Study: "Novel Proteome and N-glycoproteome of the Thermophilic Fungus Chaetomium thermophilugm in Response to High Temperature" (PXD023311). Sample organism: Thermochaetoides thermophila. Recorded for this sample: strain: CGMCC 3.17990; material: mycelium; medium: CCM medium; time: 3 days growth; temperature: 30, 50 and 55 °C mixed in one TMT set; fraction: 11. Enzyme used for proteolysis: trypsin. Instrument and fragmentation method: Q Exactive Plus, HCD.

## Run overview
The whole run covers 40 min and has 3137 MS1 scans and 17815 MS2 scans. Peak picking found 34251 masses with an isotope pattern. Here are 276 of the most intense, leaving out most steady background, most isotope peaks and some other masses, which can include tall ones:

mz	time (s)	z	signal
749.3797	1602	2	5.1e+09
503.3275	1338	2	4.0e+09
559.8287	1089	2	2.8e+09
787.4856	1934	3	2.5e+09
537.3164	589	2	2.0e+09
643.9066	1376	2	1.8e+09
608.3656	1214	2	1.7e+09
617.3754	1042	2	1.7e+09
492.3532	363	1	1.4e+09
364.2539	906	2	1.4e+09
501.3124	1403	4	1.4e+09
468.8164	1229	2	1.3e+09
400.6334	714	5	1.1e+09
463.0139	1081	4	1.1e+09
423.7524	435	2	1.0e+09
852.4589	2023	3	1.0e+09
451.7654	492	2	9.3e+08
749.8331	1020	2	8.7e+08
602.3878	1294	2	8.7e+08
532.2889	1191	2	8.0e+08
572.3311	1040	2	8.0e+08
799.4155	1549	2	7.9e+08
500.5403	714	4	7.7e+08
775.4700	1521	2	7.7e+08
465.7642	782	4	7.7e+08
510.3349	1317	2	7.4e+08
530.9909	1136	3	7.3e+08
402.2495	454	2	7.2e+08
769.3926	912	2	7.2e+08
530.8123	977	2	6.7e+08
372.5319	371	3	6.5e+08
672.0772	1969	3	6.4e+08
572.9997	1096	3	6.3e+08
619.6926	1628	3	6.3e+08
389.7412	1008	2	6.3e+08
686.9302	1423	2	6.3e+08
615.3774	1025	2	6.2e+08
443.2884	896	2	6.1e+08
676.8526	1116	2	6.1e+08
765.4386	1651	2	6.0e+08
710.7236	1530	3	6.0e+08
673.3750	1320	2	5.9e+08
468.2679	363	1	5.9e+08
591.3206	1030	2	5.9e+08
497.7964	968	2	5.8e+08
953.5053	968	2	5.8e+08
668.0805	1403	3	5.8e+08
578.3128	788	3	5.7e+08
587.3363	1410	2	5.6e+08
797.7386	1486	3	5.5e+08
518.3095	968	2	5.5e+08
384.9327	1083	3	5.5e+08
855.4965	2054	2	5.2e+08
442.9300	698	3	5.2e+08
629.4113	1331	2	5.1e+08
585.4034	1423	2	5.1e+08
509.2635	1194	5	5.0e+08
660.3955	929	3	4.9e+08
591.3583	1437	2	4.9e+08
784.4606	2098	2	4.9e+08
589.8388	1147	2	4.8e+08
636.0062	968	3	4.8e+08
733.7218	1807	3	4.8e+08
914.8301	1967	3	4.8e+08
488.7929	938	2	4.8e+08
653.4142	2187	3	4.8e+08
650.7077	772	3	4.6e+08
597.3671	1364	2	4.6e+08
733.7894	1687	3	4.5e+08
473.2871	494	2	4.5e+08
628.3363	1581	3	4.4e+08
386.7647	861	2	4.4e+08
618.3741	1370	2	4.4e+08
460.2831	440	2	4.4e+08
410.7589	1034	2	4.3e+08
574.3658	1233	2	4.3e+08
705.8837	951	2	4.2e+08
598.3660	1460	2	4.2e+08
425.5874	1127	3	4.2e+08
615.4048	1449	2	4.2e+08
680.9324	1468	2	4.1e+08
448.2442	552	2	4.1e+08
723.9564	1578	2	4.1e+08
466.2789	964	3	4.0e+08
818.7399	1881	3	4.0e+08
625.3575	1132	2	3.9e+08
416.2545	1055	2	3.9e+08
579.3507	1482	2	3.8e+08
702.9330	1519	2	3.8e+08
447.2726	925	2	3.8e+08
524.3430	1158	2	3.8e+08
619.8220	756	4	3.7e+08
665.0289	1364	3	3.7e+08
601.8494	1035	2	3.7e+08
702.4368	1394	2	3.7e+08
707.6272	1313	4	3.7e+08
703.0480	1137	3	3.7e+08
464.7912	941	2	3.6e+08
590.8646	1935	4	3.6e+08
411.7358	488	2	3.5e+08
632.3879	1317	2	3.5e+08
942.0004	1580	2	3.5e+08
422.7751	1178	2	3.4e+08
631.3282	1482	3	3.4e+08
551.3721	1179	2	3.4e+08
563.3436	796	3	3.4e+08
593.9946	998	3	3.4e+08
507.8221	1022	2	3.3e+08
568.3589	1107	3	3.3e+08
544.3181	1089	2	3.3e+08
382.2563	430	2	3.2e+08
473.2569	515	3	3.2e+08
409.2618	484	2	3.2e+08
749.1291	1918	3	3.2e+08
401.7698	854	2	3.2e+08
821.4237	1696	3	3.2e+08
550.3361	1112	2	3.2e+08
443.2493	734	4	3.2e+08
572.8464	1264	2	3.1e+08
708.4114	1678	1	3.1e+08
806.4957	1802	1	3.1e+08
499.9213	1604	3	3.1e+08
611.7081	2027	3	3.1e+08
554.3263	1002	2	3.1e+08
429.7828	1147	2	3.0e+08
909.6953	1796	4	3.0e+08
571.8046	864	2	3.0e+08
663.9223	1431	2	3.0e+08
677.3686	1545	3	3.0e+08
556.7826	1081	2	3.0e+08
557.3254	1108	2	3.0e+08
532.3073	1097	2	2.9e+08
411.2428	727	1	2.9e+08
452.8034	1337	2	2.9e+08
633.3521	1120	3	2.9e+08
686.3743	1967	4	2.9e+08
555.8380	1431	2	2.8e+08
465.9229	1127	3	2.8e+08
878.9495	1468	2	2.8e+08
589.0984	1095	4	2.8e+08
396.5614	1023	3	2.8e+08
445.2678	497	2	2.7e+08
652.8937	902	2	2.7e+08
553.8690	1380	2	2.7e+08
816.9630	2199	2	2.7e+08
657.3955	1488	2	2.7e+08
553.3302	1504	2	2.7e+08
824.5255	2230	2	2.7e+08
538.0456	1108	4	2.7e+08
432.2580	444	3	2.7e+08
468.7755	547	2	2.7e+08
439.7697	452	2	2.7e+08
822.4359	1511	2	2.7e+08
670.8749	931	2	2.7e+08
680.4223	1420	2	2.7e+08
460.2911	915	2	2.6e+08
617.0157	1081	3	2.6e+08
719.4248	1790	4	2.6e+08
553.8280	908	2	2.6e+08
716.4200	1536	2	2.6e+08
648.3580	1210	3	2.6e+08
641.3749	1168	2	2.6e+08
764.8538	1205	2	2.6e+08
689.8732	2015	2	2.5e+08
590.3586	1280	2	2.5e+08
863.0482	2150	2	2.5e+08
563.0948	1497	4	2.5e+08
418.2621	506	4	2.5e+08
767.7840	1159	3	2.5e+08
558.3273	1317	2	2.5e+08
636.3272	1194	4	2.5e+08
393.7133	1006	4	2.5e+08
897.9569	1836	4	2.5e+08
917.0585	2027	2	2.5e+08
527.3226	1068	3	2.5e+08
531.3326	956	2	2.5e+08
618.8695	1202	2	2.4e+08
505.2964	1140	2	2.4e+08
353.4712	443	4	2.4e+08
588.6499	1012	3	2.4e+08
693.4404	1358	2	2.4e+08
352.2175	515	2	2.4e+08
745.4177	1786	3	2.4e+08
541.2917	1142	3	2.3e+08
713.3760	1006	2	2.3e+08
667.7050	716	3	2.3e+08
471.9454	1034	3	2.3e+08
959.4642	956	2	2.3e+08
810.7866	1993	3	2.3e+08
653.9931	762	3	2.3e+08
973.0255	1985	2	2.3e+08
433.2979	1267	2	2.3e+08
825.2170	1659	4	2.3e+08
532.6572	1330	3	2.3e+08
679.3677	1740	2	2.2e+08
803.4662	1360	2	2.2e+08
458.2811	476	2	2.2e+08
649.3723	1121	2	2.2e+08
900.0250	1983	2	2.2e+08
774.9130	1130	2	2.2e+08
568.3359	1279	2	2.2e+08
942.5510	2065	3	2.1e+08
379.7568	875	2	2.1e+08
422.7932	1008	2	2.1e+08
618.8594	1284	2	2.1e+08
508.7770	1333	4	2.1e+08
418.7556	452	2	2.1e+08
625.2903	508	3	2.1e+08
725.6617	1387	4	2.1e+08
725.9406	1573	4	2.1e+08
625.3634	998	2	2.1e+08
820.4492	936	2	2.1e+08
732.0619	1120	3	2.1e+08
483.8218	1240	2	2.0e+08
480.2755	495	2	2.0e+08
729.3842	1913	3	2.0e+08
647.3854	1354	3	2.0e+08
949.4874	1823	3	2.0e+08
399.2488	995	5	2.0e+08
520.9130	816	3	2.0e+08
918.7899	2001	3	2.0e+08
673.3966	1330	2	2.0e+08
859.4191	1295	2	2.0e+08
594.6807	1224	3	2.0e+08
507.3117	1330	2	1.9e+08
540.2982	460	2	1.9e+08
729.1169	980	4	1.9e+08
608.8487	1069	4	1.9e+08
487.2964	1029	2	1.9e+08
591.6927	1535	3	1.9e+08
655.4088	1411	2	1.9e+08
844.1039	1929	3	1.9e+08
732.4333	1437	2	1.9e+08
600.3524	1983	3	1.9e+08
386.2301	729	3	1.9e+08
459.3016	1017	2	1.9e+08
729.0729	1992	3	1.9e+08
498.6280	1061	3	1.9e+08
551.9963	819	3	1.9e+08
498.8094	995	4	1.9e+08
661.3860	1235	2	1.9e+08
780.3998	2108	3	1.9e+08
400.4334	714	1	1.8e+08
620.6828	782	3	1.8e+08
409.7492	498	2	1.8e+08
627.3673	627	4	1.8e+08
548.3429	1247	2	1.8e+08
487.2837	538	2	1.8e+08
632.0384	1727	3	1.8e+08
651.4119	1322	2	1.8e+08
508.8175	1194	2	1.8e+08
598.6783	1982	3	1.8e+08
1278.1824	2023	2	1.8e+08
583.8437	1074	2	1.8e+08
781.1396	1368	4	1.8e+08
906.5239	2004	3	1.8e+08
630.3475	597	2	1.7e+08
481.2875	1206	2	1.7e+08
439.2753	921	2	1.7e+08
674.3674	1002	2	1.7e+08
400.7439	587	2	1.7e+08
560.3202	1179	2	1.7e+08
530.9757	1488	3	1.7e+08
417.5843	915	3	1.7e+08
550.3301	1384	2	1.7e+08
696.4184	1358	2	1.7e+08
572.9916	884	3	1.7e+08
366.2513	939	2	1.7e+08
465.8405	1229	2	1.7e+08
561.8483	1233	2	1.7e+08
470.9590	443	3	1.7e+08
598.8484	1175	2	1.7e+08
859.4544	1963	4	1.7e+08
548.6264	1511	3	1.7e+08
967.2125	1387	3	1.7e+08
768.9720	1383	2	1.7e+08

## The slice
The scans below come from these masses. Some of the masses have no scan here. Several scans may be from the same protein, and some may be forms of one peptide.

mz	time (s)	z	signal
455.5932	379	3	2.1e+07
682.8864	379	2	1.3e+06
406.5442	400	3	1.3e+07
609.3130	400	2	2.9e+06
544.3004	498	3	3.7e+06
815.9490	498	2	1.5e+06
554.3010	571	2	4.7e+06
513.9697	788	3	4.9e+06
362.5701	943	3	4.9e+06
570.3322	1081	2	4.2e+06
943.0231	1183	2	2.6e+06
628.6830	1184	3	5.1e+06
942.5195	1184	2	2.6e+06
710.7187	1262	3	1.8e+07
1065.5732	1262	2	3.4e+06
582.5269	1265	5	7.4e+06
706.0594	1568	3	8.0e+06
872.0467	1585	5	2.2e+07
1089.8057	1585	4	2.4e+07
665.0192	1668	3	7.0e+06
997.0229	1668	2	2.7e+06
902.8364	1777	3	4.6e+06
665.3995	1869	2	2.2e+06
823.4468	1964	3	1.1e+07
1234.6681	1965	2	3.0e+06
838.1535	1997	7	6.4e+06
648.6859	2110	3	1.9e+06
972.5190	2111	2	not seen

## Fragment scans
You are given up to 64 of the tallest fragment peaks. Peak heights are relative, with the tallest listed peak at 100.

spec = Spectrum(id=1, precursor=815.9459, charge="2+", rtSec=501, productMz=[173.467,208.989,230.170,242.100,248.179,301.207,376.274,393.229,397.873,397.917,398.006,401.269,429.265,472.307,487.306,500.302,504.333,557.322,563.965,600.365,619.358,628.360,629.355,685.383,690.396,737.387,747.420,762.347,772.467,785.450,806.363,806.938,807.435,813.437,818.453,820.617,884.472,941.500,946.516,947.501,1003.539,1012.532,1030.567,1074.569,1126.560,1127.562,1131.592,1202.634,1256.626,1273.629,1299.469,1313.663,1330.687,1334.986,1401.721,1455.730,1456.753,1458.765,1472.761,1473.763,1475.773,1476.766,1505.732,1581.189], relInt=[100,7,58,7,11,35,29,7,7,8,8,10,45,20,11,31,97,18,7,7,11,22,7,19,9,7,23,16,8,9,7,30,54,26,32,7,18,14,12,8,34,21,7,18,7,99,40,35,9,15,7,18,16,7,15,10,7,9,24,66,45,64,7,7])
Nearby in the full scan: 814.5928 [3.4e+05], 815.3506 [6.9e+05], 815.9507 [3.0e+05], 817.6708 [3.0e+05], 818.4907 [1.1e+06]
Proposed peptide: (+229.16)-AQAGAGQAGADQK(+229.16) (99%)
Source protein: DUF7918 domain-containing protein (CTHT_0042800, G0SAM4, Chaetomium thermophilum)
Marked peaks: {"whole tag": 230.170, "b1+": 301.207, "y1+": 376.274, "a2+": 401.269, "b2+": 429.265, "a3+": 472.307, "y2-NH3+": 487.306, "b3+": 500.302, "y2+": 504.333, "b4+": 557.322, "a5+": 600.365, "y3+": 619.358, "b5+": 628.360, "b6+": 685.383, "y4+": 690.396, "y5+": 747.420, "precursor-H2O++": 806.938, "precursor-NH3++": 807.435, "b7+": 813.437, "y6+": 818.453, "b8+": 884.472, "b9+": 941.500, "y7+": 946.516, "y8+": 1003.539, "b10+": 1012.532, "y9+": 1074.569, "b11+": 1127.562, "y10+": 1131.592, "y11+": 1202.634, "y12-NH3+": 1313.663, "y12+": 1330.687}

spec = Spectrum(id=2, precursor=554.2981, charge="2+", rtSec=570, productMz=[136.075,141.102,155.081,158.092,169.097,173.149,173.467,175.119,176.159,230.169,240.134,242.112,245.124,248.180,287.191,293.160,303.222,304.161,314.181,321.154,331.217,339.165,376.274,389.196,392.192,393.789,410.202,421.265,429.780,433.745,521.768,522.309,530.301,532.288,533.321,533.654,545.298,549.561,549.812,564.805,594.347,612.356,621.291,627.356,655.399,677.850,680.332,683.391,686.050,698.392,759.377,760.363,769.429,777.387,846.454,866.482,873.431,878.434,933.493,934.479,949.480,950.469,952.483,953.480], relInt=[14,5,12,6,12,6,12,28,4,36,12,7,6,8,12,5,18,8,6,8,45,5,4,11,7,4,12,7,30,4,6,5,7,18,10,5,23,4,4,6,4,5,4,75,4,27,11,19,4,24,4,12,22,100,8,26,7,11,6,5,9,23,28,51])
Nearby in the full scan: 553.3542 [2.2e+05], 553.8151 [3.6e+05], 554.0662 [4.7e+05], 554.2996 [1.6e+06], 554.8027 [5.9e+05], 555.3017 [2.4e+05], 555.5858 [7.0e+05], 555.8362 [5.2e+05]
Proposed peptide: (+229.16)-TPPSAYSR (80%)
Source protein: asparaginase (CTHT_0061320, G0SFA1, Chaetomium thermophilum), if the peptide is right
Marked peaks: {"Y immonium": 136.075, "y1-NH3+": 158.092, "y1+": 175.119, "whole tag": 230.169, "y2-NH3+": 245.124, "a1+": 303.222, "b1+": 331.217, "y7++": 389.196, "precursor-H2O++": 545.298, "b4-H2O+": 594.347, "b4+": 612.356, "a5+": 655.399, "y6+": 680.332, "b5+": 683.391, "y7-H2O+": 759.377, "y7-NH3+": 760.363, "y7+": 777.387, "b6+": 846.454, "b7+": 933.493}

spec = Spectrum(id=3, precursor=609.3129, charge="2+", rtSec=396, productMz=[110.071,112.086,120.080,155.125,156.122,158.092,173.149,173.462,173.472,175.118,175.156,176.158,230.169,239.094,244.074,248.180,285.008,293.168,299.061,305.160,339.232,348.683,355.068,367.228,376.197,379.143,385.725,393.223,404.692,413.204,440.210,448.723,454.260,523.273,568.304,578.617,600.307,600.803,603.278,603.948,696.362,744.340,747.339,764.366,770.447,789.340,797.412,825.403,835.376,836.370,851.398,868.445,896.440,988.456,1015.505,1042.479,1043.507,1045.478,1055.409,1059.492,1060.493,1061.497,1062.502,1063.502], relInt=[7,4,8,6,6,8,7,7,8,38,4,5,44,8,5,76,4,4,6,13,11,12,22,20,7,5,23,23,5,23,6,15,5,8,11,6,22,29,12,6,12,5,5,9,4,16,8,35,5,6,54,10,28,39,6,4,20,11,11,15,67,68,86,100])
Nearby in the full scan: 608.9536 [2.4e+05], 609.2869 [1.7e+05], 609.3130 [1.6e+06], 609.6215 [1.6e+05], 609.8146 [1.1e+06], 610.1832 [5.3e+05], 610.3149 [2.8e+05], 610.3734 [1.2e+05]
Proposed peptide: (+229.16)-HSNQEAFR (99%)
Source protein: Pre-mRNA-splicing factor RSE1 (CTHT_0024090, G0S5A2, Chaetomium thermophilum)
Marked peaks: {"H immonium": 110.071, "R-NH3 immonium": 112.086, "F immonium": 120.080, "y1-NH3+": 158.092, "y1+": 175.118, "whole tag": 230.169, "y2-NH3+": 305.160, "a1+": 339.232, "b4++": 348.683, "b1+": 367.228, "y3-NH3+": 376.197, "y3+": 393.223, "b5-NH3++": 404.692, "b5++": 413.204, "b6-NH3++": 440.210, "b6++": 448.723, "b2+": 454.260, "b3+": 568.304, "precursor-H2O++": 600.307, "precursor-NH3++": 600.803, "b4+": 696.362, "y6-NH3+": 747.339, "y6+": 764.366, "a5+": 797.412, "b5+": 825.403, "y7+": 851.398, "a6+": 868.445, "b6+": 896.440, "a7+": 1015.505, "b7+": 1043.507}

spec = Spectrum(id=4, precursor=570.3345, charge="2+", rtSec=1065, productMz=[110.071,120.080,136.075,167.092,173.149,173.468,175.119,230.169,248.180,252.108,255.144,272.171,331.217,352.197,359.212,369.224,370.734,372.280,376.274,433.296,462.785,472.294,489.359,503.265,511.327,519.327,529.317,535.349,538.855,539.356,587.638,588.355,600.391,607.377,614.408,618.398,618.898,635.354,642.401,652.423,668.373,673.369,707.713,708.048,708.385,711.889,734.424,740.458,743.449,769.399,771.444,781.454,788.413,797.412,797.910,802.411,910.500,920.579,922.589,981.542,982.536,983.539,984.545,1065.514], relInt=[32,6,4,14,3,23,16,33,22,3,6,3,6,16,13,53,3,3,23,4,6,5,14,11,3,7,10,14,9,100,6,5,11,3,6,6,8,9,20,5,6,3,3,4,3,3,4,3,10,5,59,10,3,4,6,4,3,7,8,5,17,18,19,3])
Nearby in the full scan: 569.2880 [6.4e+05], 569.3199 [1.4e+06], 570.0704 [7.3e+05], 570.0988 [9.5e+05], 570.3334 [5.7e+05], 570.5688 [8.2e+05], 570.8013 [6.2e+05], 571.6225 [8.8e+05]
Proposed peptide: (+229.16)-ELGIEPPR (99%)
Source protein: Small ribosomal subunit protein mS41 (CTHT_0061600, G0SFC9, Chaetomium thermophilum)
Marked peaks: {"y1+": 175.119, "whole tag": 230.169, "y2-NH3+": 255.144, "y2+": 272.171, "a1+": 331.217, "y3-NH3+": 352.197, "b1+": 359.212, "y3+": 369.224, "b2+": 472.294, "b3+": 529.317, "a4+": 614.408, "b4+": 642.401, "y6+": 668.373, "a5+": 743.449, "b5+": 771.444, "y7+": 781.454}

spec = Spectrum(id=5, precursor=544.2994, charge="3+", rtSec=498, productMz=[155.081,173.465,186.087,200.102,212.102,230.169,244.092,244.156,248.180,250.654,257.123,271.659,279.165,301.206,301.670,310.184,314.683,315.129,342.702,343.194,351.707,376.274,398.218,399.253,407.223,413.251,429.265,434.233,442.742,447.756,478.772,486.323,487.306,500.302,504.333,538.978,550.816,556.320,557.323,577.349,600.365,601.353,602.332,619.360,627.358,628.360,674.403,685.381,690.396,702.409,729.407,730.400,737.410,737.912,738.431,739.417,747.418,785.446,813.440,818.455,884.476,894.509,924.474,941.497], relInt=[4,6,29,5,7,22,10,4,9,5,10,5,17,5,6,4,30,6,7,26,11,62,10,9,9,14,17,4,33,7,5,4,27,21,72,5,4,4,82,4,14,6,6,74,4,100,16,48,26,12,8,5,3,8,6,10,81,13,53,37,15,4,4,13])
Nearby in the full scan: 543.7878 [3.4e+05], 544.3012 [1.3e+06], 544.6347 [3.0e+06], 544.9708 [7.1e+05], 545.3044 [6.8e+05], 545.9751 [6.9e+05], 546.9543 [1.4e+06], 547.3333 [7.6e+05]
Same neutral mass as scan 1, at another charge and at about the same time. Recurring here: scan 1's b8+, b9+, y1+, y2+, y3+, y4+, y5+ and y6+.
Proposed peptide: (+229.16)-AQAGAGQAGADQK(+229.16) (99%)
Source protein: DUF7918 domain-containing protein (CTHT_0042800, G0SAM4, Chaetomium thermophilum)
Marked peaks: {"GQ internal": 186.087, "QA internal": 200.102, "whole tag": 230.169, "DQ internal": 244.092, "y2-NH3++": 244.156, "QAG internal": 257.123, "b1+": 301.206, "y3-NH3++": 301.670, "y3++": 310.184, "ADQ internal": 315.129, "y1+": 376.274, "b2+": 429.265, "y2-H2O+": 486.323, "y2-NH3+": 487.306, "b3+": 500.302, "y2+": 504.333, "b4+": 557.323, "a5+": 600.365, "y3-H2O+": 601.353, "y3-NH3+": 602.332, "y3+": 619.360, "b5+": 628.360, "b6+": 685.381, "y4+": 690.396, "y5-H2O+": 729.407, "y5+": 747.418, "a7+": 785.446, "b7+": 813.440, "y6+": 818.455, "b8+": 884.476, "b9-NH3+": 924.474, "b9+": 941.497}

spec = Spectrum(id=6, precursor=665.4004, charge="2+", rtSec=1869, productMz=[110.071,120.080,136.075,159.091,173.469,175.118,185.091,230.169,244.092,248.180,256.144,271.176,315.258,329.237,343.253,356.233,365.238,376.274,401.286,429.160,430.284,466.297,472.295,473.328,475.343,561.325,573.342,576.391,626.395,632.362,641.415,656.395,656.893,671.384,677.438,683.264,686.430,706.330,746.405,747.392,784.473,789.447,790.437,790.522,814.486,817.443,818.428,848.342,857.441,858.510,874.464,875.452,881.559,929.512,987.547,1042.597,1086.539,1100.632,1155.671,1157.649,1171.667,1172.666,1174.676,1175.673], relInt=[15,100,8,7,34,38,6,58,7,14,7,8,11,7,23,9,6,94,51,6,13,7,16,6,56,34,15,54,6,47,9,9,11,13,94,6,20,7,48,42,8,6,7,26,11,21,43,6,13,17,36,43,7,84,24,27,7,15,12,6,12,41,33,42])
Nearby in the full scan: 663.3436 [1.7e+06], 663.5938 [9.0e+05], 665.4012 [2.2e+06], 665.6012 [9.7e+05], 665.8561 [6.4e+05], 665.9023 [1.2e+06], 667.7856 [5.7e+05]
Proposed peptide: (+229.16)-LQ(+0.98)TIQDLIR (99%)
Source protein: Putative high mobility group protein (CTHT_0060550, G0SF24, Chaetomium thermophilum)
Marked peaks: {"y1+": 175.118, "whole tag": 230.169, "y2-NH3+": 271.176, "a1+": 315.258, "b1+": 343.253, "y3+": 401.286, "b2+": 472.295, "b3+": 573.342, "precursor-H2O++": 656.395, "precursor-NH3++": 656.893, "b4+": 686.430, "b5+": 814.486, "y7+": 858.510, "b6+": 929.512, "y8+": 987.547, "b7+": 1042.597, "b8+": 1155.671}

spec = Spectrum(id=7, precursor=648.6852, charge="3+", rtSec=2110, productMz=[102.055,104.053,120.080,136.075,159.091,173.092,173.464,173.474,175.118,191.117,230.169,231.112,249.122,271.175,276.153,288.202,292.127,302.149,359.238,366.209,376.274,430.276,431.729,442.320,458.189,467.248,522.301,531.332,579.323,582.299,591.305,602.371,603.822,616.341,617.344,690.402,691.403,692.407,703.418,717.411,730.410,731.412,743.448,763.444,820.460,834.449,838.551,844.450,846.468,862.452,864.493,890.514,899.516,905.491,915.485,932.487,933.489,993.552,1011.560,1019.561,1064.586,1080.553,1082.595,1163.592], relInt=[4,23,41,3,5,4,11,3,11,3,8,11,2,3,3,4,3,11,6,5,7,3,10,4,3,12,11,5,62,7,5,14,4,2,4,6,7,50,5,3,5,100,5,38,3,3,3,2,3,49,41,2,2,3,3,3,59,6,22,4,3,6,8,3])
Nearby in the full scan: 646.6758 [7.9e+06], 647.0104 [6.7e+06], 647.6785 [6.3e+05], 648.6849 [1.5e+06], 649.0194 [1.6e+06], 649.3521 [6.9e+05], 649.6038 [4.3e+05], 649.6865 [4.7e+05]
Proposed peptide: (+229.16)-LTSAEMAFTALGYAIR (99%)
Source protein: asparaginase (CTHT_0061320, G0SFA1, Chaetomium thermophilum)
Marked peaks: {"E immonium": 102.055, "M immonium": 104.053, "F immonium": 120.080, "Y immonium": 136.075, "TA internal": 173.092, "y1+": 175.118, "whole tag": 230.169, "FT-H2O internal": 231.112, "FT internal": 249.122, "y2-NH3+": 271.175, "y2+": 288.202, "GYA internal": 292.127, "y3+": 359.238, "y4+": 522.301, "b3+": 531.332, "y5+": 579.323, "b4+": 602.371, "y6+": 692.407, "a5+": 703.418, "b5+": 731.412, "y7+": 763.444, "b6+": 862.452, "y8+": 864.493, "a7+": 905.491, "b7-H2O+": 915.485, "b7+": 933.489, "y9-H2O+": 993.552, "y9+": 1011.560, "y10-H2O+": 1064.586, "b8+": 1080.553, "y10+": 1082.595, "b9-H2O+": 1163.592}

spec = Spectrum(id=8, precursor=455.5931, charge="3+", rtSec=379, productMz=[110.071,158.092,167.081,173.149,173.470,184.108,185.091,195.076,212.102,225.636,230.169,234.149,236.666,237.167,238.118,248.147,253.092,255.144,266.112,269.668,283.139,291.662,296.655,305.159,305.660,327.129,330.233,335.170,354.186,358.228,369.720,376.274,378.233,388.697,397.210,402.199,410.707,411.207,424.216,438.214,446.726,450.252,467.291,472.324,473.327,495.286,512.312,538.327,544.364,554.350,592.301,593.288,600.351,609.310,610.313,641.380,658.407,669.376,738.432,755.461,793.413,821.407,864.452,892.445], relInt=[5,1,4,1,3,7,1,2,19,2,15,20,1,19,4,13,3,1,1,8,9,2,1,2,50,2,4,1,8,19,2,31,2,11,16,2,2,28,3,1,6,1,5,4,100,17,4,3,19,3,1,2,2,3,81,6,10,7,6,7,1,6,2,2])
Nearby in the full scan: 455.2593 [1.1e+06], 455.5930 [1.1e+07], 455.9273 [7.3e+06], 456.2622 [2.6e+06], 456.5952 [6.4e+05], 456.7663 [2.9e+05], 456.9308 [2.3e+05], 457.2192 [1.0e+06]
Proposed peptide: (+229.16)-QHDPNAPK(+229.16) (99%)
Source protein: Putative high mobility group protein (CTHT_0060550, G0SF24, Chaetomium thermophilum)
Marked peaks: {"H immonium": 110.071, "PN-CO internal": 184.108, "PN internal": 212.102, "whole tag": 230.169, "y2++": 237.167, "b2++": 248.147, "HD internal": 253.092, "PNA internal": 283.139, "b3-H2O++": 296.655, "b3++": 305.660, "DPN internal": 327.129, "a1+": 330.233, "b4++": 354.186, "b1+": 358.228, "y5-NH3++": 369.720, "y1+": 376.274, "y5++": 378.233, "b5-H2O++": 402.199, "b5++": 411.207, "b6-NH3++": 438.214, "b6++": 446.726, "a2+": 467.291, "y2+": 473.327, "b2+": 495.286, "y3+": 544.364, "b3-H2O+": 592.301, "b3-NH3+": 593.288, "b3+": 610.313, "y4-NH3+": 641.380, "y4+": 658.407, "y5-NH3+": 738.432, "y5+": 755.461, "a5+": 793.413, "b5+": 821.407, "a6+": 864.452, "b6+": 892.445}

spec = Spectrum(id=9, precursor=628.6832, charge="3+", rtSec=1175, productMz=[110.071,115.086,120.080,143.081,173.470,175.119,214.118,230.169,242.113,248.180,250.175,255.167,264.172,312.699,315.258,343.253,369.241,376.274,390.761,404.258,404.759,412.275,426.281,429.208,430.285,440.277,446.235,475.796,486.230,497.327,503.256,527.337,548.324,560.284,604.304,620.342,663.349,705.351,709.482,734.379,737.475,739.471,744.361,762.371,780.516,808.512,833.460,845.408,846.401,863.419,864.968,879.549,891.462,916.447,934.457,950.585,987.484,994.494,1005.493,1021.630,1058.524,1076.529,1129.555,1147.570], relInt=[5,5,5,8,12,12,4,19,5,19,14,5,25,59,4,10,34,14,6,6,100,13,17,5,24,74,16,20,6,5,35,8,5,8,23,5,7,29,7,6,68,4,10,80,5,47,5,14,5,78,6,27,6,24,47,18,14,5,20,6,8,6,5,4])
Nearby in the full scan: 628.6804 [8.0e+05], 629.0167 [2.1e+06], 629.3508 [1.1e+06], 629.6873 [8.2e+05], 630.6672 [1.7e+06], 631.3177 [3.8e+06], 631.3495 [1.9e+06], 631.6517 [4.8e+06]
Proposed peptide: (+229.16)-ISPPLAAAATGTTGPSSR (99%)
Source protein: Guanine nucleotide-exchange factor SEC12 (CTHT_0024240, G0S5B7, Chaetomium thermophilum)
Marked peaks: {"AA-CO internal": 115.086, "AA internal": 143.081, "y1+": 175.119, "AAA internal": 214.118, "whole tag": 230.169, "GPS internal": 242.113, "a1+": 315.258, "b1+": 343.253, "b2-H2O+": 412.275, "y4-NH3+": 429.208, "b2+": 430.285, "y4+": 446.235, "y5-NH3+": 486.230, "y5+": 503.256, "b3+": 527.337, "y6+": 604.304, "y7+": 705.351, "a5+": 709.482, "b5+": 737.475, "y8-H2O+": 744.361, "y8+": 762.371, "a6+": 780.516, "b6+": 808.512, "y9-H2O+": 845.408, "y9-NH3+": 846.401, "y9+": 863.419, "b7+": 879.549, "y10-H2O+": 916.447, "y10+": 934.457, "b8+": 950.585, "y11-H2O+": 987.484, "y11+": 1005.493, "b9+": 1021.630, "y12-H2O+": 1058.524, "y12+": 1076.529, "y13-H2O+": 1129.555, "y13+": 1147.570}

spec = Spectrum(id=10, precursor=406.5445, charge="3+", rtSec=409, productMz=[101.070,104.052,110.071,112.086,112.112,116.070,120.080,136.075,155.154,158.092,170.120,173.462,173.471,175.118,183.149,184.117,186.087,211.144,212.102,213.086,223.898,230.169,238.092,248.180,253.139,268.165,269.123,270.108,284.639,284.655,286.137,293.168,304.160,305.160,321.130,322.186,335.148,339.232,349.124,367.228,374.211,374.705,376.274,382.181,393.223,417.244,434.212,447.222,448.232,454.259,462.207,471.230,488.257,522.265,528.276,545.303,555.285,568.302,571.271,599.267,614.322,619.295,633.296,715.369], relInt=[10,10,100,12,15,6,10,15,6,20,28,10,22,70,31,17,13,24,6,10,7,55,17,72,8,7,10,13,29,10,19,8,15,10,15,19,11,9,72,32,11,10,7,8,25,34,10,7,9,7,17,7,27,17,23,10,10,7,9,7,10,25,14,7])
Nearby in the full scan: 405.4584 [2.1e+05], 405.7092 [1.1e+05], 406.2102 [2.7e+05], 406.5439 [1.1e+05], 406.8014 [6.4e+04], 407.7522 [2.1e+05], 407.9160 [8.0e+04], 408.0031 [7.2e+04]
The same neutral mass as scan 3, in a different charge state and at about the same time. The peaks in common include scan 3's b1+, b2+, b3+, y1+ and y3+.
Proposed peptide: (+229.16)-HSNQEAFR (99%)
Source protein: Pre-mRNA-splicing factor RSE1 (CTHT_0024090, G0S5A2, Chaetomium thermophilum)
Marked peaks: {"Q immonium": 101.070, "H immonium": 110.071, "R-NH3 immonium": 112.086, "F immonium": 120.080, "y1-NH3+": 158.092, "y1+": 175.118, "b1++": 184.117, "whole tag": 230.169, "b3++": 284.655, "y2-NH3+": 305.160, "y2+": 322.186, "a1+": 339.232, "b1+": 367.228, "y3+": 393.223, "b2+": 454.259, "y4+": 522.265, "b3+": 568.302, "y5-NH3+": 633.296}

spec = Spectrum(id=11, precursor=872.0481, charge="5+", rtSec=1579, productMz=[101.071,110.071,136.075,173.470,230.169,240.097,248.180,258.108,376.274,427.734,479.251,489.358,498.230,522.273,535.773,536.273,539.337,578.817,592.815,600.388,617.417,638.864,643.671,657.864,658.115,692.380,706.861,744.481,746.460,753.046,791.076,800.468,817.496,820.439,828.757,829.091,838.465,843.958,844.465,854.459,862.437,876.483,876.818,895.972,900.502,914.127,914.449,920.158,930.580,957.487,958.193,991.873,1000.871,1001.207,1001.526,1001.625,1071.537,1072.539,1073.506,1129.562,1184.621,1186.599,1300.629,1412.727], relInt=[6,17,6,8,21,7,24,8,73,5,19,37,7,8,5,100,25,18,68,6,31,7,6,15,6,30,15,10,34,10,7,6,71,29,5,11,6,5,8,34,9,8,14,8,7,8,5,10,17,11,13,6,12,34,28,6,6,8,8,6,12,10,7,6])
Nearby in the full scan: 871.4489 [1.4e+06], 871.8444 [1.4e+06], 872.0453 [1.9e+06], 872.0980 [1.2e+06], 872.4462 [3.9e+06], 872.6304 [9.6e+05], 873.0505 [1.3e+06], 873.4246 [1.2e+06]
Proposed peptide: (+229.16)-IYADQHNIPMPPLAHAEELNQQQNDQEAIAEQLK(+229.16) isolated at M+1 (90%)
Source protein: Putative high mobility group protein (CTHT_0060550, G0SF24, Chaetomium thermophilum)
Marked peaks: {"Q immonium": 101.071, "H immonium": 110.071, "Y immonium": 136.075, "whole tag": 230.169, "QE-H2O internal": 240.097, "QE internal": 258.108, "y1+": 376.274, "b6++": 479.251, "y2+": 489.358, "b7++": 536.273, "b8++": 592.815, "y3-NH3+": 600.388, "y3+": 617.417, "b4+": 692.380, "b10++": 706.861, "y4+": 746.460, "b18+++": 753.046, "y5-NH3+": 800.468, "y5+": 817.496, "b5+": 820.439, "b20+++": 828.757, "b20+++ M+1": 829.091, "b14++": 895.972, "b22+++": 914.127, "y6+": 930.580, "y7+": 1001.625, "b7+": 1071.537, "b7+ M+1": 1072.539, "b8+": 1184.621, "b10+": 1412.727}

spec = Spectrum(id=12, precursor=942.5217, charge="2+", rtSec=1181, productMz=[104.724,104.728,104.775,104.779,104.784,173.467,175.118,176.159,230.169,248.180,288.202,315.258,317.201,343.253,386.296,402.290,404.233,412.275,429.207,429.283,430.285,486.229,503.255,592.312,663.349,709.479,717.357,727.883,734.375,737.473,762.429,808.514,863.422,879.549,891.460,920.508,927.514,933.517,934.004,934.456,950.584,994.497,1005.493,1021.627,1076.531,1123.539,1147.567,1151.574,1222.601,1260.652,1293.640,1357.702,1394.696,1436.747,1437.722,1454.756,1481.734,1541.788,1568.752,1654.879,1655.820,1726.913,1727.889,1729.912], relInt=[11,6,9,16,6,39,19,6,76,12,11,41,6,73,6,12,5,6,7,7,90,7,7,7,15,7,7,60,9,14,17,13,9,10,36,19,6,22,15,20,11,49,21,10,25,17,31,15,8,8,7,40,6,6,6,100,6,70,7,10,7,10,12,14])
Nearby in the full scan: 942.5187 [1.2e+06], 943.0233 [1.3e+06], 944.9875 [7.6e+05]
The same neutral mass as scan 9, at another charge and at about the same time. Recurring here: scan 9's b9+, y1+, y5+, y9+, y10+, y11+, y12+ and y13+.
Proposed peptide: (+229.16)-ISPPLAAAATGTTGPSSR (99%)
Source protein: Guanine nucleotide-exchange factor SEC12 (CTHT_0024240, G0S5B7, Chaetomium thermophilum)
Marked peaks: {"y1+": 175.118, "whole tag": 230.169, "a1+": 315.258, "b1+": 343.253, "a2+": 402.290, "b2-H2O+": 412.275, "y4-NH3+": 429.207, "b2+": 430.285, "y5-NH3+": 486.229, "y5+": 503.255, "a5+": 709.479, "y16++": 727.883, "b5+": 737.473, "b6+": 808.514, "y9+": 863.422, "b7+": 879.549, "precursor-H2O++": 933.517, "precursor-NH3++": 934.004, "y10+": 934.456, "b8+": 950.584, "y11+": 1005.493, "b9+": 1021.627, "y12+": 1076.531, "y13+": 1147.567, "y14+": 1260.652, "y15+": 1357.702, "y16-H2O+": 1436.747, "y16-NH3+": 1437.722, "y16+": 1454.756, "y17+": 1541.788}

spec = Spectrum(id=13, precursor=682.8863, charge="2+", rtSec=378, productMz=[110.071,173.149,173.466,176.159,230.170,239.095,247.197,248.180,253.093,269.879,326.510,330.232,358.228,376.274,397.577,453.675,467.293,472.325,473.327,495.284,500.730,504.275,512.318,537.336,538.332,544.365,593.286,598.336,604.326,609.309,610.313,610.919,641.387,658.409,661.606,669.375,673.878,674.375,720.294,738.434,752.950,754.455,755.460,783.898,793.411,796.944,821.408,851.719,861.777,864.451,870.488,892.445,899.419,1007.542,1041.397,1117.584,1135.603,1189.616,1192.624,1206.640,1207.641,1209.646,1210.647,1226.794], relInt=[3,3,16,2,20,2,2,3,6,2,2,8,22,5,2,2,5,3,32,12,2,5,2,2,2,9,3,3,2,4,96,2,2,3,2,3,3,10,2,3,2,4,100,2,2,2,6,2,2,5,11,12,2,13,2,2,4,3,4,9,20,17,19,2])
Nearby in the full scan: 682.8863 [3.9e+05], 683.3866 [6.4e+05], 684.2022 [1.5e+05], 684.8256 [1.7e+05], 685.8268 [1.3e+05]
Same neutral mass as scan 8, in a different charge state and at about the same time. The peaks in common include that scan's b3+, b5+, b6+, y1+, y2+, y3+, y4+ and y5+.
Proposed peptide: (+229.16)-QHDPNAPK(+229.16) (99%)
Source protein: Putative high mobility group protein (CTHT_0060550, G0SF24, Chaetomium thermophilum)
Marked peaks: {"H immonium": 110.071, "whole tag": 230.170, "HD internal": 253.093, "a1+": 330.232, "b1+": 358.228, "y1+": 376.274, "a2+": 467.293, "y2+": 473.327, "b2+": 495.284, "y7++": 504.275, "y3+": 544.365, "b3-NH3+": 593.286, "b3+": 610.313, "y4+": 658.409, "precursor-H2O++": 673.878, "precursor-NH3++": 674.375, "y5-NH3+": 738.434, "y5+": 755.460, "a5+": 793.411, "b5+": 821.408, "a6+": 864.451, "y6+": 870.488, "b6+": 892.445, "y7+": 1007.542}

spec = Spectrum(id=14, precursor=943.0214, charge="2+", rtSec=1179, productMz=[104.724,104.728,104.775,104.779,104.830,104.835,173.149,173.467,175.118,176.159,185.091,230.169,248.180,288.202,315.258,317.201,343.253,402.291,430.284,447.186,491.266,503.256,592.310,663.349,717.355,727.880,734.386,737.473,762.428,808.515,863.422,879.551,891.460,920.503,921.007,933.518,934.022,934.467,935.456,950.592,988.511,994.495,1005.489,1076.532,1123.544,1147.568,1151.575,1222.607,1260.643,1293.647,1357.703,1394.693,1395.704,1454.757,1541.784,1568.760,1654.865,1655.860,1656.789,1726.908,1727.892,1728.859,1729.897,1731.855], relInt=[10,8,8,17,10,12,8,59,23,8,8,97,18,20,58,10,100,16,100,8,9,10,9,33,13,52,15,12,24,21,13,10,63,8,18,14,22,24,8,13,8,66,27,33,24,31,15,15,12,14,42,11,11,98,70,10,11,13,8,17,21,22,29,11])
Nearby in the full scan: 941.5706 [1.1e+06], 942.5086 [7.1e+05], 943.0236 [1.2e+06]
Proposed peptide: (+229.16)-ISPPLAAAATGTTGPSSR isolated at M+1 (99%)
Source protein: Guanine nucleotide-exchange factor SEC12 (CTHT_0024240, G0S5B7, Chaetomium thermophilum)
Marked peaks: {"y1+": 175.118, "SP internal": 185.091, "whole tag": 230.169, "a1+": 315.258, "b1+": 343.253, "a2+": 402.291, "b2+": 430.284, "y5+": 503.256, "y16++": 727.880, "b5+": 737.473, "b6+": 808.515, "y9+": 863.422, "b7+": 879.551, "precursor-H2O++": 933.518, "precursor-H2O++ M+1": 934.022, "y10+": 934.467, "b8+": 950.592, "y11+": 1005.489, "y12+": 1076.532, "y13+": 1147.568, "y14+": 1260.643, "y15+": 1357.703, "y16+": 1454.757, "y17+": 1541.784}

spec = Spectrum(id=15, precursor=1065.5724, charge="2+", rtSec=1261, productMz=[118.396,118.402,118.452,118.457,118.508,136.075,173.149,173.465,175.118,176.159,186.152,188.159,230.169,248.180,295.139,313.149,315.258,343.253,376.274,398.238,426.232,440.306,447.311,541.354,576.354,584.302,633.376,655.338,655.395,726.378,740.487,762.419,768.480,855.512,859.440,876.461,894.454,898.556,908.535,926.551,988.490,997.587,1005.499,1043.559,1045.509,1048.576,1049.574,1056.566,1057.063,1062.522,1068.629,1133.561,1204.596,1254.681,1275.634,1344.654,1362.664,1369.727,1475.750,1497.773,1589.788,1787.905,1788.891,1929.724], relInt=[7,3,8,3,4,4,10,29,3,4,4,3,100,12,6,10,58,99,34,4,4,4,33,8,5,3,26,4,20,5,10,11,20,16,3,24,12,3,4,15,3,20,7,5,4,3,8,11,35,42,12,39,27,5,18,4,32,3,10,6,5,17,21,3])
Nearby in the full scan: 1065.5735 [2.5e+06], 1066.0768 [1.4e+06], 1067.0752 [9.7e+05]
Proposed peptide: (+229.16)-LPTNLSAAAGENEGEAK(+229.16) (99%)
Source protein: Guanine nucleotide-exchange factor SEC12 (CTHT_0024240, G0S5B7, Chaetomium thermophilum)
Marked peaks: {"whole tag": 230.169, "PTN-H2O internal": 295.139, "PTN internal": 313.149, "a1+": 315.258, "b1+": 343.253, "y1+": 376.274, "PTNL internal": 426.232, "b2+": 440.306, "y2+": 447.311, "b3+": 541.354, "y3+": 576.354, "PTNLSA internal": 584.302, "y4+": 633.376, "b4+": 655.395, "a5+": 740.487, "y5+": 762.419, "b5+": 768.480, "b6+": 855.512, "y6-NH3+": 859.440, "y6+": 876.461, "y16++": 894.454, "a7+": 898.556, "b7-H2O+": 908.535, "b7+": 926.551, "b8+": 997.587, "y7+": 1005.499, "precursor-H2O++": 1056.566, "precursor-NH3++": 1057.063, "y8+": 1062.522, "b9+": 1068.629, "y9+": 1133.561, "y10+": 1204.596, "b11+": 1254.681, "y11+": 1275.634, "y12-H2O+": 1344.654, "y12+": 1362.664, "y13+": 1475.750, "b13+": 1497.773, "y14+": 1589.788, "y16+": 1787.905}

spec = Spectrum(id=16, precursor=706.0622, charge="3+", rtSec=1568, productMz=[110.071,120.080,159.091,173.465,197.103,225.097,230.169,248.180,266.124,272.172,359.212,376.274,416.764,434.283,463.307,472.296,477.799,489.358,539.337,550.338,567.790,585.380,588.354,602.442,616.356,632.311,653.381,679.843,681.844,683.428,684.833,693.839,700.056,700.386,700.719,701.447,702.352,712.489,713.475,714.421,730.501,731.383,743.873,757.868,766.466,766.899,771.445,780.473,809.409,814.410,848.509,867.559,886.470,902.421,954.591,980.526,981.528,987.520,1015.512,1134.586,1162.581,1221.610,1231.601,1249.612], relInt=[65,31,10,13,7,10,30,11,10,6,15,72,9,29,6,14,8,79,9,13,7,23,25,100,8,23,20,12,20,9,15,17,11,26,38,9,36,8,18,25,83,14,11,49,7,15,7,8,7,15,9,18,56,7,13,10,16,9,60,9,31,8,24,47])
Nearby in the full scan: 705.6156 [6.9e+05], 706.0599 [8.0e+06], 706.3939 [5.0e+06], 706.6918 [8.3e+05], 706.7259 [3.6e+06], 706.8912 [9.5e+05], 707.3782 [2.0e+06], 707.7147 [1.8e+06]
Proposed peptide: (+229.16)-EILEGDEFSHQLLK(+229.16) (99%)
Source protein: asparaginase (CTHT_0061320, G0SFA1, Chaetomium thermophilum)
Marked peaks: {"H immonium": 110.071, "F immonium": 120.080, "SH-CO internal": 197.103, "SH internal": 225.097, "whole tag": 230.169, "HQ internal": 266.124, "b1+": 359.212, "y1+": 376.274, "y5++": 434.283, "b2+": 472.296, "y6++": 477.799, "y2+": 489.358, "b3+": 585.380, "y3+": 602.442, "b10-H2O++": 684.833, "b10++": 693.839, "precursor-H2O+++": 700.056, "precursor-NH3+++": 700.386, "precursor-NH3+++ M+1": 700.719, "y4-H2O+": 712.489, "y4-NH3+": 713.475, "b4+": 714.421, "y4+": 730.501, "b11++": 757.868, "b5+": 771.445, "b12++": 814.410, "y5+": 867.559, "b6+": 886.470, "y6+": 954.591, "a7+": 987.520, "b7+": 1015.512, "a8+": 1134.586, "b8+": 1162.581, "a9+": 1221.610, "b9-H2O+": 1231.601, "b9+": 1249.612}

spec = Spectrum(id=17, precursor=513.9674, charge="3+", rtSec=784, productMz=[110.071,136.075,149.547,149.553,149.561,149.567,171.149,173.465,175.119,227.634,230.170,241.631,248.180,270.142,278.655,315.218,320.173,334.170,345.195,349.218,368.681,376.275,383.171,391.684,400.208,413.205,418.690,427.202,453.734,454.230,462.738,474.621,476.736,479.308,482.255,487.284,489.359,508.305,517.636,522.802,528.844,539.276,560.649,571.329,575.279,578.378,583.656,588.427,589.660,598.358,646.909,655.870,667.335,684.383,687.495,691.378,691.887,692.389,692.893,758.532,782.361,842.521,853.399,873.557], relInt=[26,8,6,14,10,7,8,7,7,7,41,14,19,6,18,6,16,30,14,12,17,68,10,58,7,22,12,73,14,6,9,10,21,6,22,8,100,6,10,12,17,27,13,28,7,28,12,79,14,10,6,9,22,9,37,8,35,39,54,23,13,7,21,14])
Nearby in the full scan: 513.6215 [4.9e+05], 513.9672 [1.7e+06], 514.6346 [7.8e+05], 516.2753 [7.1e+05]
Proposed peptide: (+229.16)-DHGQN(+0.98)AVVLK(+229.16) (99%)
Source protein: Guanine nucleotide-exchange factor SEC12 (CTHT_0024240, G0S5B7, Chaetomium thermophilum)
Marked peaks: {"H immonium": 110.071, "whole tag": 230.170, "b2++": 241.631, "b3++": 270.142, "b4++": 334.170, "b1+": 345.195, "y1+": 376.275, "b5-NH3++": 383.171, "b5++": 391.684, "b6-NH3++": 418.690, "b6++": 427.202, "b7++": 476.736, "b2+": 482.255, "y2+": 489.359, "b3+": 539.276, "y3+": 588.427, "y9++": 598.358, "b4+": 667.335, "y4+": 687.495, "y5+": 758.532, "b5+": 782.361, "b6+": 853.399, "y6+": 873.557}

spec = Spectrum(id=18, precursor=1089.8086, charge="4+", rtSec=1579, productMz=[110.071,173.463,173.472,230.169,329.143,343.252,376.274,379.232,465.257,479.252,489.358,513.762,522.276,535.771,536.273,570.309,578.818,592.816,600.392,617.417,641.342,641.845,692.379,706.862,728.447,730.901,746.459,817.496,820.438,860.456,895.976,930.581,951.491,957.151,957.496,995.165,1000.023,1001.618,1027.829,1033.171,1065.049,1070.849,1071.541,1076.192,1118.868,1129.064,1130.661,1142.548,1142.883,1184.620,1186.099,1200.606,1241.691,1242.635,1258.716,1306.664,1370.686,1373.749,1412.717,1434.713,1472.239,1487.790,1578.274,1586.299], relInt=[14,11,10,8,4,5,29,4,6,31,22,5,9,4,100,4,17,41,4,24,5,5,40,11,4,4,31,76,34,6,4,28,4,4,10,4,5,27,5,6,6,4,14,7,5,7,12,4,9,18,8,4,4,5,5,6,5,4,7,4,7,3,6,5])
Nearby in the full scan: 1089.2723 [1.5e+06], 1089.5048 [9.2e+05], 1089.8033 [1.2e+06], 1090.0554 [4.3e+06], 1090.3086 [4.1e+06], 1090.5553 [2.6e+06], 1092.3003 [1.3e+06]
Proposed peptide: (+229.16)-IYADQHNIPMPPLAHAEELNQQQNDQEAIAEQLK(+229.16) isolated at M+1 (99%)
Source protein: Putative high mobility group protein (CTHT_0060550, G0SF24, Chaetomium thermophilum)
Marked peaks: {"H immonium": 110.071, "whole tag": 230.169, "QEA internal": 329.143, "b1+": 343.252, "y1+": 376.274, "PPLA internal": 379.232, "b6++": 479.252, "y2+": 489.358, "b7++": 536.273, "b8++": 592.816, "y3-NH3+": 600.392, "y3+": 617.417, "b9++": 641.342, "b9++ M+1": 641.845, "b4+": 692.379, "b10++": 706.862, "y4-H2O+": 728.447, "y4+": 746.459, "y5+": 817.496, "b5+": 820.438, "b13++": 860.456, "b14++": 895.976, "y6+": 930.581, "b6+": 957.496, "b16++": 1000.023, "y7+": 1001.618, "b25+++": 1033.171, "b7+": 1071.541, "b27+++": 1118.868, "b18++": 1129.064, "y8+": 1130.661, "b28+++": 1142.548, "b28+++ M+1": 1142.883, "b8+": 1184.620, "y9-NH3+": 1241.691, "b20++": 1242.635, "y9+": 1258.716, "b21++": 1306.664, "b22++": 1370.686, "y10+": 1373.749, "b10+": 1412.717, "b23++": 1434.713, "y24++": 1472.239, "y11+": 1487.790, "y26++": 1586.299}

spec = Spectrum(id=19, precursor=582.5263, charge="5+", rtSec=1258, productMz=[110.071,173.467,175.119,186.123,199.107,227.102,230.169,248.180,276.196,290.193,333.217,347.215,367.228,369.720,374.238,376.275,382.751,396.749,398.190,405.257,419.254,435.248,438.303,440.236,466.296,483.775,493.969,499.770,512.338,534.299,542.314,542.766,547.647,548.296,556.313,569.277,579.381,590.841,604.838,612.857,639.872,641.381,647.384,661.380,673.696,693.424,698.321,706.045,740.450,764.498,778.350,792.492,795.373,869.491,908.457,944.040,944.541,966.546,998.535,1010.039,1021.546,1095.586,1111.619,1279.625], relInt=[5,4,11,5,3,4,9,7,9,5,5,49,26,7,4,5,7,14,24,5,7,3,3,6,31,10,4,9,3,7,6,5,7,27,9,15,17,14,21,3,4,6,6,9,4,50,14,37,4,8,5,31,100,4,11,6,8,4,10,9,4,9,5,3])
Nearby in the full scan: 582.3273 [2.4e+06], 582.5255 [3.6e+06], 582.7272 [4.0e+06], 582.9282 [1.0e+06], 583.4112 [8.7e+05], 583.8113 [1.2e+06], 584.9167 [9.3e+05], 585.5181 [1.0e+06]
Proposed peptide: (+229.16)-HVINVPPGK(+229.16)EVEELLPEEQHR isolated at M+1 (99%)
Source protein: Small ribosomal subunit protein mS41 (CTHT_0061600, G0SFC9, Chaetomium thermophilum)
Marked peaks: {"H immonium": 110.071, "y1+": 175.119, "PE-CO internal": 199.107, "PE internal": 227.102, "whole tag": 230.169, "b3++": 290.193, "b4++": 347.215, "b1+": 367.228, "b5++": 396.749, "y6++": 398.190, "a2+": 438.303, "y3+": 440.236, "b2+": 466.296, "PGK(+229.16) internal": 512.338, "y4+": 569.277, "b3+": 579.381, "PGK(+229.16)E internal": 641.381, "y15+++": 673.696, "b4+": 693.424, "y5+": 698.321, "y16+++": 706.045, "PGK(+229.16)EV internal": 740.450, "a5+": 764.498, "y6-NH3+": 778.350, "b5+": 792.492, "y6+": 795.373, "PGK(+229.16)EVE internal": 869.491, "y7+": 908.457, "b13++": 944.040, "b13++ M+1": 944.541, "y15++": 1010.039, "y8+": 1021.546, "y10+": 1279.625}

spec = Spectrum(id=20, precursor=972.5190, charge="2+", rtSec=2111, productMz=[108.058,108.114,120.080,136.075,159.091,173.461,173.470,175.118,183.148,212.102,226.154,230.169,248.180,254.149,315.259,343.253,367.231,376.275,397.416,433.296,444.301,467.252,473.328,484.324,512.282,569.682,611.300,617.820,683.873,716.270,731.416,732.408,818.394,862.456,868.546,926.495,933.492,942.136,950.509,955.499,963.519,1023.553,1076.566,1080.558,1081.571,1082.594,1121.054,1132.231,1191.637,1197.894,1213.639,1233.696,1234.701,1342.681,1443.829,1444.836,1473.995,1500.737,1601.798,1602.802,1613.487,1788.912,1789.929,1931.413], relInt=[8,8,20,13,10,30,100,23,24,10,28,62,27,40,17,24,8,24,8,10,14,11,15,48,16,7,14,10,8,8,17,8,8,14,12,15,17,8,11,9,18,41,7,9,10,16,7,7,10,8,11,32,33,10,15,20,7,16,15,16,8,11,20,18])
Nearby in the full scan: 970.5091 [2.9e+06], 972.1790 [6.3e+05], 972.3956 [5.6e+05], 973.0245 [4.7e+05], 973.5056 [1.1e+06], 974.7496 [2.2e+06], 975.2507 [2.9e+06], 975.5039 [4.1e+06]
Same neutral mass as scan 7, in a different charge state and at about the same time. Recurring here: scan 7's b5+, b6+, b7+, b8+, y1+ and y10+.
Proposed peptide: (+229.16)-LTSAEMAFTALGYAIR (90%)
Source protein: asparaginase (CTHT_0061320, G0SFA1, Chaetomium thermophilum)
Marked peaks: {"F immonium": 120.080, "Y immonium": 136.075, "y1+": 175.118, "whole tag": 230.169, "a1+": 315.259, "b1+": 343.253, "b2+": 444.301, "b5+": 731.416, "b6+": 862.456, "b7+": 933.492, "precursor-H2O++": 963.519, "b8+": 1080.558, "b8+ M+1": 1081.571, "y10+": 1082.594, "y11+": 1213.639, "y12+": 1342.681, "y14+": 1500.737, "y15+": 1601.798, "y15+ M+1": 1602.802}

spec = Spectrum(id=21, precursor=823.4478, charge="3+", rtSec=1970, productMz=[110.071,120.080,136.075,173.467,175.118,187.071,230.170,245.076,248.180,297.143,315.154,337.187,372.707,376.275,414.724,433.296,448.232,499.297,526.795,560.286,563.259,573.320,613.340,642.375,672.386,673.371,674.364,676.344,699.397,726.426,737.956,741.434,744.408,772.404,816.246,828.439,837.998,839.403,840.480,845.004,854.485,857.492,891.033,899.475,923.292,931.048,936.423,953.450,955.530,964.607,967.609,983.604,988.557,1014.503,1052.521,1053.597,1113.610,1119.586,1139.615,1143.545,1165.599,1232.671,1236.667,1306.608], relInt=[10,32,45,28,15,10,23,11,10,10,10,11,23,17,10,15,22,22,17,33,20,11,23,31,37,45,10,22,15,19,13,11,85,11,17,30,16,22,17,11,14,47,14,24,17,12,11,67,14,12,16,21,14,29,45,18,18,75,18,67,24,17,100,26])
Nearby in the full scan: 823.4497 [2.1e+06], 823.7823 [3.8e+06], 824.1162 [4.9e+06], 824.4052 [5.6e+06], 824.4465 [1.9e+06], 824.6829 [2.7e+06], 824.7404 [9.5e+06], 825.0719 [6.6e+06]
Proposed peptide: (+229.16)-DSQIALFDLPSPTQINPNLR (99%)
Source protein: Guanine nucleotide-exchange factor SEC12 (CTHT_0024240, G0S5B7, Chaetomium thermophilum)
Marked peaks: {"F immonium": 120.080, "y1+": 175.118, "whole tag": 230.170, "y4+": 499.297, "y9++": 526.795, "b3+": 560.286, "y5+": 613.340, "b4+": 673.371, "y6+": 726.426, "b5+": 744.408, "y7+": 854.485, "b6+": 857.492, "y8+": 955.530, "b8+": 1119.586, "y10+": 1139.615, "b9+": 1232.671, "y11+": 1236.667}

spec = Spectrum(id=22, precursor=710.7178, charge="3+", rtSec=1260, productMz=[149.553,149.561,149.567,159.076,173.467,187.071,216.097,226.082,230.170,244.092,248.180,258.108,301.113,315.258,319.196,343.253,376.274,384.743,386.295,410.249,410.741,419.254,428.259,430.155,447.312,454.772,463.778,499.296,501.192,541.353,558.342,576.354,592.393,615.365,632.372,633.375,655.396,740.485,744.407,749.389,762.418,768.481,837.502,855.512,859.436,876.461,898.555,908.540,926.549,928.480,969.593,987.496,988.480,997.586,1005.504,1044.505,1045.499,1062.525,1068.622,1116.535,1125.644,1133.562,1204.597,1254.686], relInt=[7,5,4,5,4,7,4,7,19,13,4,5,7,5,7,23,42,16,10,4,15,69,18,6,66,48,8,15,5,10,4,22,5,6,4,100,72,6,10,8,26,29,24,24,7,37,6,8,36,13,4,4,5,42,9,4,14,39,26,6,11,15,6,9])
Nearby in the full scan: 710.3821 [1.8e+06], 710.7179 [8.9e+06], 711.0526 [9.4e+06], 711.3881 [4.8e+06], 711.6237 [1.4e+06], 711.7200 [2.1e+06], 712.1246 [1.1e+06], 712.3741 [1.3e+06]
The same neutral mass as scan 15, in a different charge state and at about the same time. Recurring here: scan 15's y3+, y4+, y5+, y6+, y7+, y8+, y9+ and y10+.
Proposed peptide: (+229.16)-LPTNLSAAAGENEGEAK(+229.16) (99%)
Source protein: Guanine nucleotide-exchange factor SEC12 (CTHT_0024240, G0S5B7, Chaetomium thermophilum)
Marked peaks: {"SA internal": 159.076, "GE internal": 187.071, "TN internal": 216.097, "EN-H2O internal": 226.082, "whole tag": 230.170, "EN internal": 244.092, "AGE internal": 258.108, "GEN internal": 301.113, "a1+": 315.258, "b1+": 343.253, "y1+": 376.274, "GENE internal": 430.155, "y2+": 447.312, "b3+": 541.353, "y3-H2O+": 558.342, "y3+": 576.354, "y4-H2O+": 615.365, "y4+": 633.375, "b4+": 655.396, "a5+": 740.485, "y5-H2O+": 744.407, "y5+": 762.418, "b5+": 768.481, "b6-H2O+": 837.502, "b6+": 855.512, "y6-NH3+": 859.436, "y6+": 876.461, "a7+": 898.555, "b7-H2O+": 908.540, "b7+": 926.549, "a8+": 969.593, "y7-H2O+": 987.496, "y7-NH3+": 988.480, "b8+": 997.586, "y7+": 1005.504, "y8-H2O+": 1044.505, "y8-NH3+": 1045.499, "y8+": 1062.525, "b9+": 1068.622, "y9-NH3+": 1116.535, "b10+": 1125.644, "y9+": 1133.562, "y10+": 1204.597, "b11+": 1254.686}

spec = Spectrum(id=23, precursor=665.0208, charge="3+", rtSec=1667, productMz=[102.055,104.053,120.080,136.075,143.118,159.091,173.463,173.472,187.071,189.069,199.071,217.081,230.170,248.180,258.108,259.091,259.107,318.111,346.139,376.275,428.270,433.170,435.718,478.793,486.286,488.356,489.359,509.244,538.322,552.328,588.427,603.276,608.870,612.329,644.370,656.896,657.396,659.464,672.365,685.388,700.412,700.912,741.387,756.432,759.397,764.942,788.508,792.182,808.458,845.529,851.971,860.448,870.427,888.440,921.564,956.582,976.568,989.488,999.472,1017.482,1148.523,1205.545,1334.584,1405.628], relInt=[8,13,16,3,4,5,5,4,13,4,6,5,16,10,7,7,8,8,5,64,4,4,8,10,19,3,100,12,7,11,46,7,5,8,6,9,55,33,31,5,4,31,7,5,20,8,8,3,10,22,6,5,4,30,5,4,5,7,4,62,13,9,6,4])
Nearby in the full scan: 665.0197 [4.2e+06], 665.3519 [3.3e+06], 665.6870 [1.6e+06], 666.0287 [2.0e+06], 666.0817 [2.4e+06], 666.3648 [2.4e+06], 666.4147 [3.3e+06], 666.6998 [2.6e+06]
Proposed peptide: (+229.16)-AGQWSEEMGEAVLK(+229.16) (99%)
Source protein: Guanine nucleotide-exchange factor SEC12 (CTHT_0024240, G0S5B7, Chaetomium thermophilum)
Marked peaks: {"E immonium": 102.055, "M immonium": 104.053, "W immonium": 159.091, "GE internal": 187.071, "MG internal": 189.069, "SE-H2O internal": 199.071, "SE internal": 217.081, "whole tag": 230.170, "GEA internal": 258.108, "EE internal": 259.091, "EMG internal": 318.111, "y1+": 376.275, "b3+": 486.286, "y2+": 489.359, "y3+": 588.427, "a4+": 644.370, "y4+": 659.464, "b4+": 672.365, "b5-H2O+": 741.387, "b5+": 759.397, "y5+": 788.508, "y6+": 845.529, "a6+": 860.448, "b6-H2O+": 870.427, "b6+": 888.440, "y7+": 976.568, "a7+": 989.488, "b7-H2O+": 999.472, "b7+": 1017.482, "b8+": 1148.523, "b9+": 1205.545, "b10+": 1334.584, "b11+": 1405.628}

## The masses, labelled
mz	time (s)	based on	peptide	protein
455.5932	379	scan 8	(+229.16)-QHDPNAPK(+229.16)	Putative high mobility group protein (G0SF24)
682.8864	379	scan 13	(+229.16)-QHDPNAPK(+229.16)	Putative high mobility group protein (G0SF24)
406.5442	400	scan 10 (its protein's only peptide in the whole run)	(+229.16)-HSNQEAFR	Pre-mRNA-splicing factor RSE1 (G0S5A2) (rests on one peptide)
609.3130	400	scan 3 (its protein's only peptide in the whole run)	(+229.16)-HSNQEAFR	Pre-mRNA-splicing factor RSE1 (G0S5A2) (rests on one peptide)
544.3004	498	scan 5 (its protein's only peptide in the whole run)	(+229.16)-AQAGAGQAGADQK(+229.16)	DUF7918 domain-containing protein (G0SAM4) (rests on one peptide)
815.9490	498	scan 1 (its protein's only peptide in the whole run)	(+229.16)-AQAGAGQAGADQK(+229.16)	DUF7918 domain-containing protein (G0SAM4) (rests on one peptide)
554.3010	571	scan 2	(+229.16)-TPPSAYSR (uncertain)	asparaginase (G0SFA1), if the peptide is right
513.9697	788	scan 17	(+229.16)-DHGQN(+0.98)AVVLK(+229.16)	Guanine nucleotide-exchange factor SEC12 (G0S5B7)
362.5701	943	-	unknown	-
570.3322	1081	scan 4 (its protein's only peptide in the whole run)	(+229.16)-ELGIEPPR	Small ribosomal subunit protein mS41 (G0SFC9) (rests on one peptide)
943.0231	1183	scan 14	(+229.16)-ISPPLAAAATGTTGPSSR isolated at M+1	Guanine nucleotide-exchange factor SEC12 (G0S5B7)
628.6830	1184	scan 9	(+229.16)-ISPPLAAAATGTTGPSSR	Guanine nucleotide-exchange factor SEC12 (G0S5B7)
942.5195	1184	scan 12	(+229.16)-ISPPLAAAATGTTGPSSR	Guanine nucleotide-exchange factor SEC12 (G0S5B7)
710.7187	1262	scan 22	(+229.16)-LPTNLSAAAGENEGEAK(+229.16)	Guanine nucleotide-exchange factor SEC12 (G0S5B7)
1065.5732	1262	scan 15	(+229.16)-LPTNLSAAAGENEGEAK(+229.16)	Guanine nucleotide-exchange factor SEC12 (G0S5B7)
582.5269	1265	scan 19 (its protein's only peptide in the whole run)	(+229.16)-HVINVPPGK(+229.16)EVEELLPEEQHR isolated at M+1	Small ribosomal subunit protein mS41 (G0SFC9) (rests on one peptide)
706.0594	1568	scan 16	(+229.16)-EILEGDEFSHQLLK(+229.16)	asparaginase (G0SFA1)
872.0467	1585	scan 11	(+229.16)-IYADQHNIPMPPLAHAEELNQQQNDQEAIAEQLK(+229.16) isolated at M+1	Putative high mobility group protein (G0SF24)
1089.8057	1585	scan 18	(+229.16)-IYADQHNIPMPPLAHAEELNQQQNDQEAIAEQLK(+229.16) isolated at M+1	Putative high mobility group protein (G0SF24)
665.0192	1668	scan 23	(+229.16)-AGQWSEEMGEAVLK(+229.16)	Guanine nucleotide-exchange factor SEC12 (G0S5B7)
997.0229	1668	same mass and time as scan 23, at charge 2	(+229.16)-AGQWSEEMGEAVLK(+229.16)	Guanine nucleotide-exchange factor SEC12 (G0S5B7)
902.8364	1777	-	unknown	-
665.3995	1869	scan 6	(+229.16)-LQ(+0.98)TIQDLIR	Putative high mobility group protein (G0SF24)
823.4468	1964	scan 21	(+229.16)-DSQIALFDLPSPTQINPNLR	Guanine nucleotide-exchange factor SEC12 (G0S5B7)
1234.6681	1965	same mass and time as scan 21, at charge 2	(+229.16)-DSQIALFDLPSPTQINPNLR	Guanine nucleotide-exchange factor SEC12 (G0S5B7)
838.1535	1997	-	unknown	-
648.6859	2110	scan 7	(+229.16)-LTSAEMAFTALGYAIR	asparaginase (G0SFA1)
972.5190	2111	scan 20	(+229.16)-LTSAEMAFTALGYAIR	asparaginase (G0SFA1)

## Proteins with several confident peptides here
- Scans 4 and 19: 2 peptides of Small ribosomal subunit protein mS41 (CTHT_0061600, G0SFC9, Chaetomium thermophilum). These scans cover residues 95-102 and 150-170 of its 241 residues.
- Scans 6, 8, 11, 13 and 18: 3 peptides of Putative high mobility group protein (CTHT_0060550, G0SF24, Chaetomium thermophilum). These scans cover residues 65-73, 131-138 and 222-255 of its 362 residues.
- Scans 7, 16 and 20: 2 peptides of asparaginase (CTHT_0061320, G0SFA1, Chaetomium thermophilum). These scans cover residues 405-420 and 429-442 of its 593 residues. Scan 2 may belong here too.
- Scans 9, 12, 14, 15, 17, 21, 22 and 23: 5 peptides of Guanine nucleotide-exchange factor SEC12 (CTHT_0024240, G0S5B7, Chaetomium thermophilum). These scans cover residues 167-204, 300-316, 543-552 and 600-613 of its 629 residues.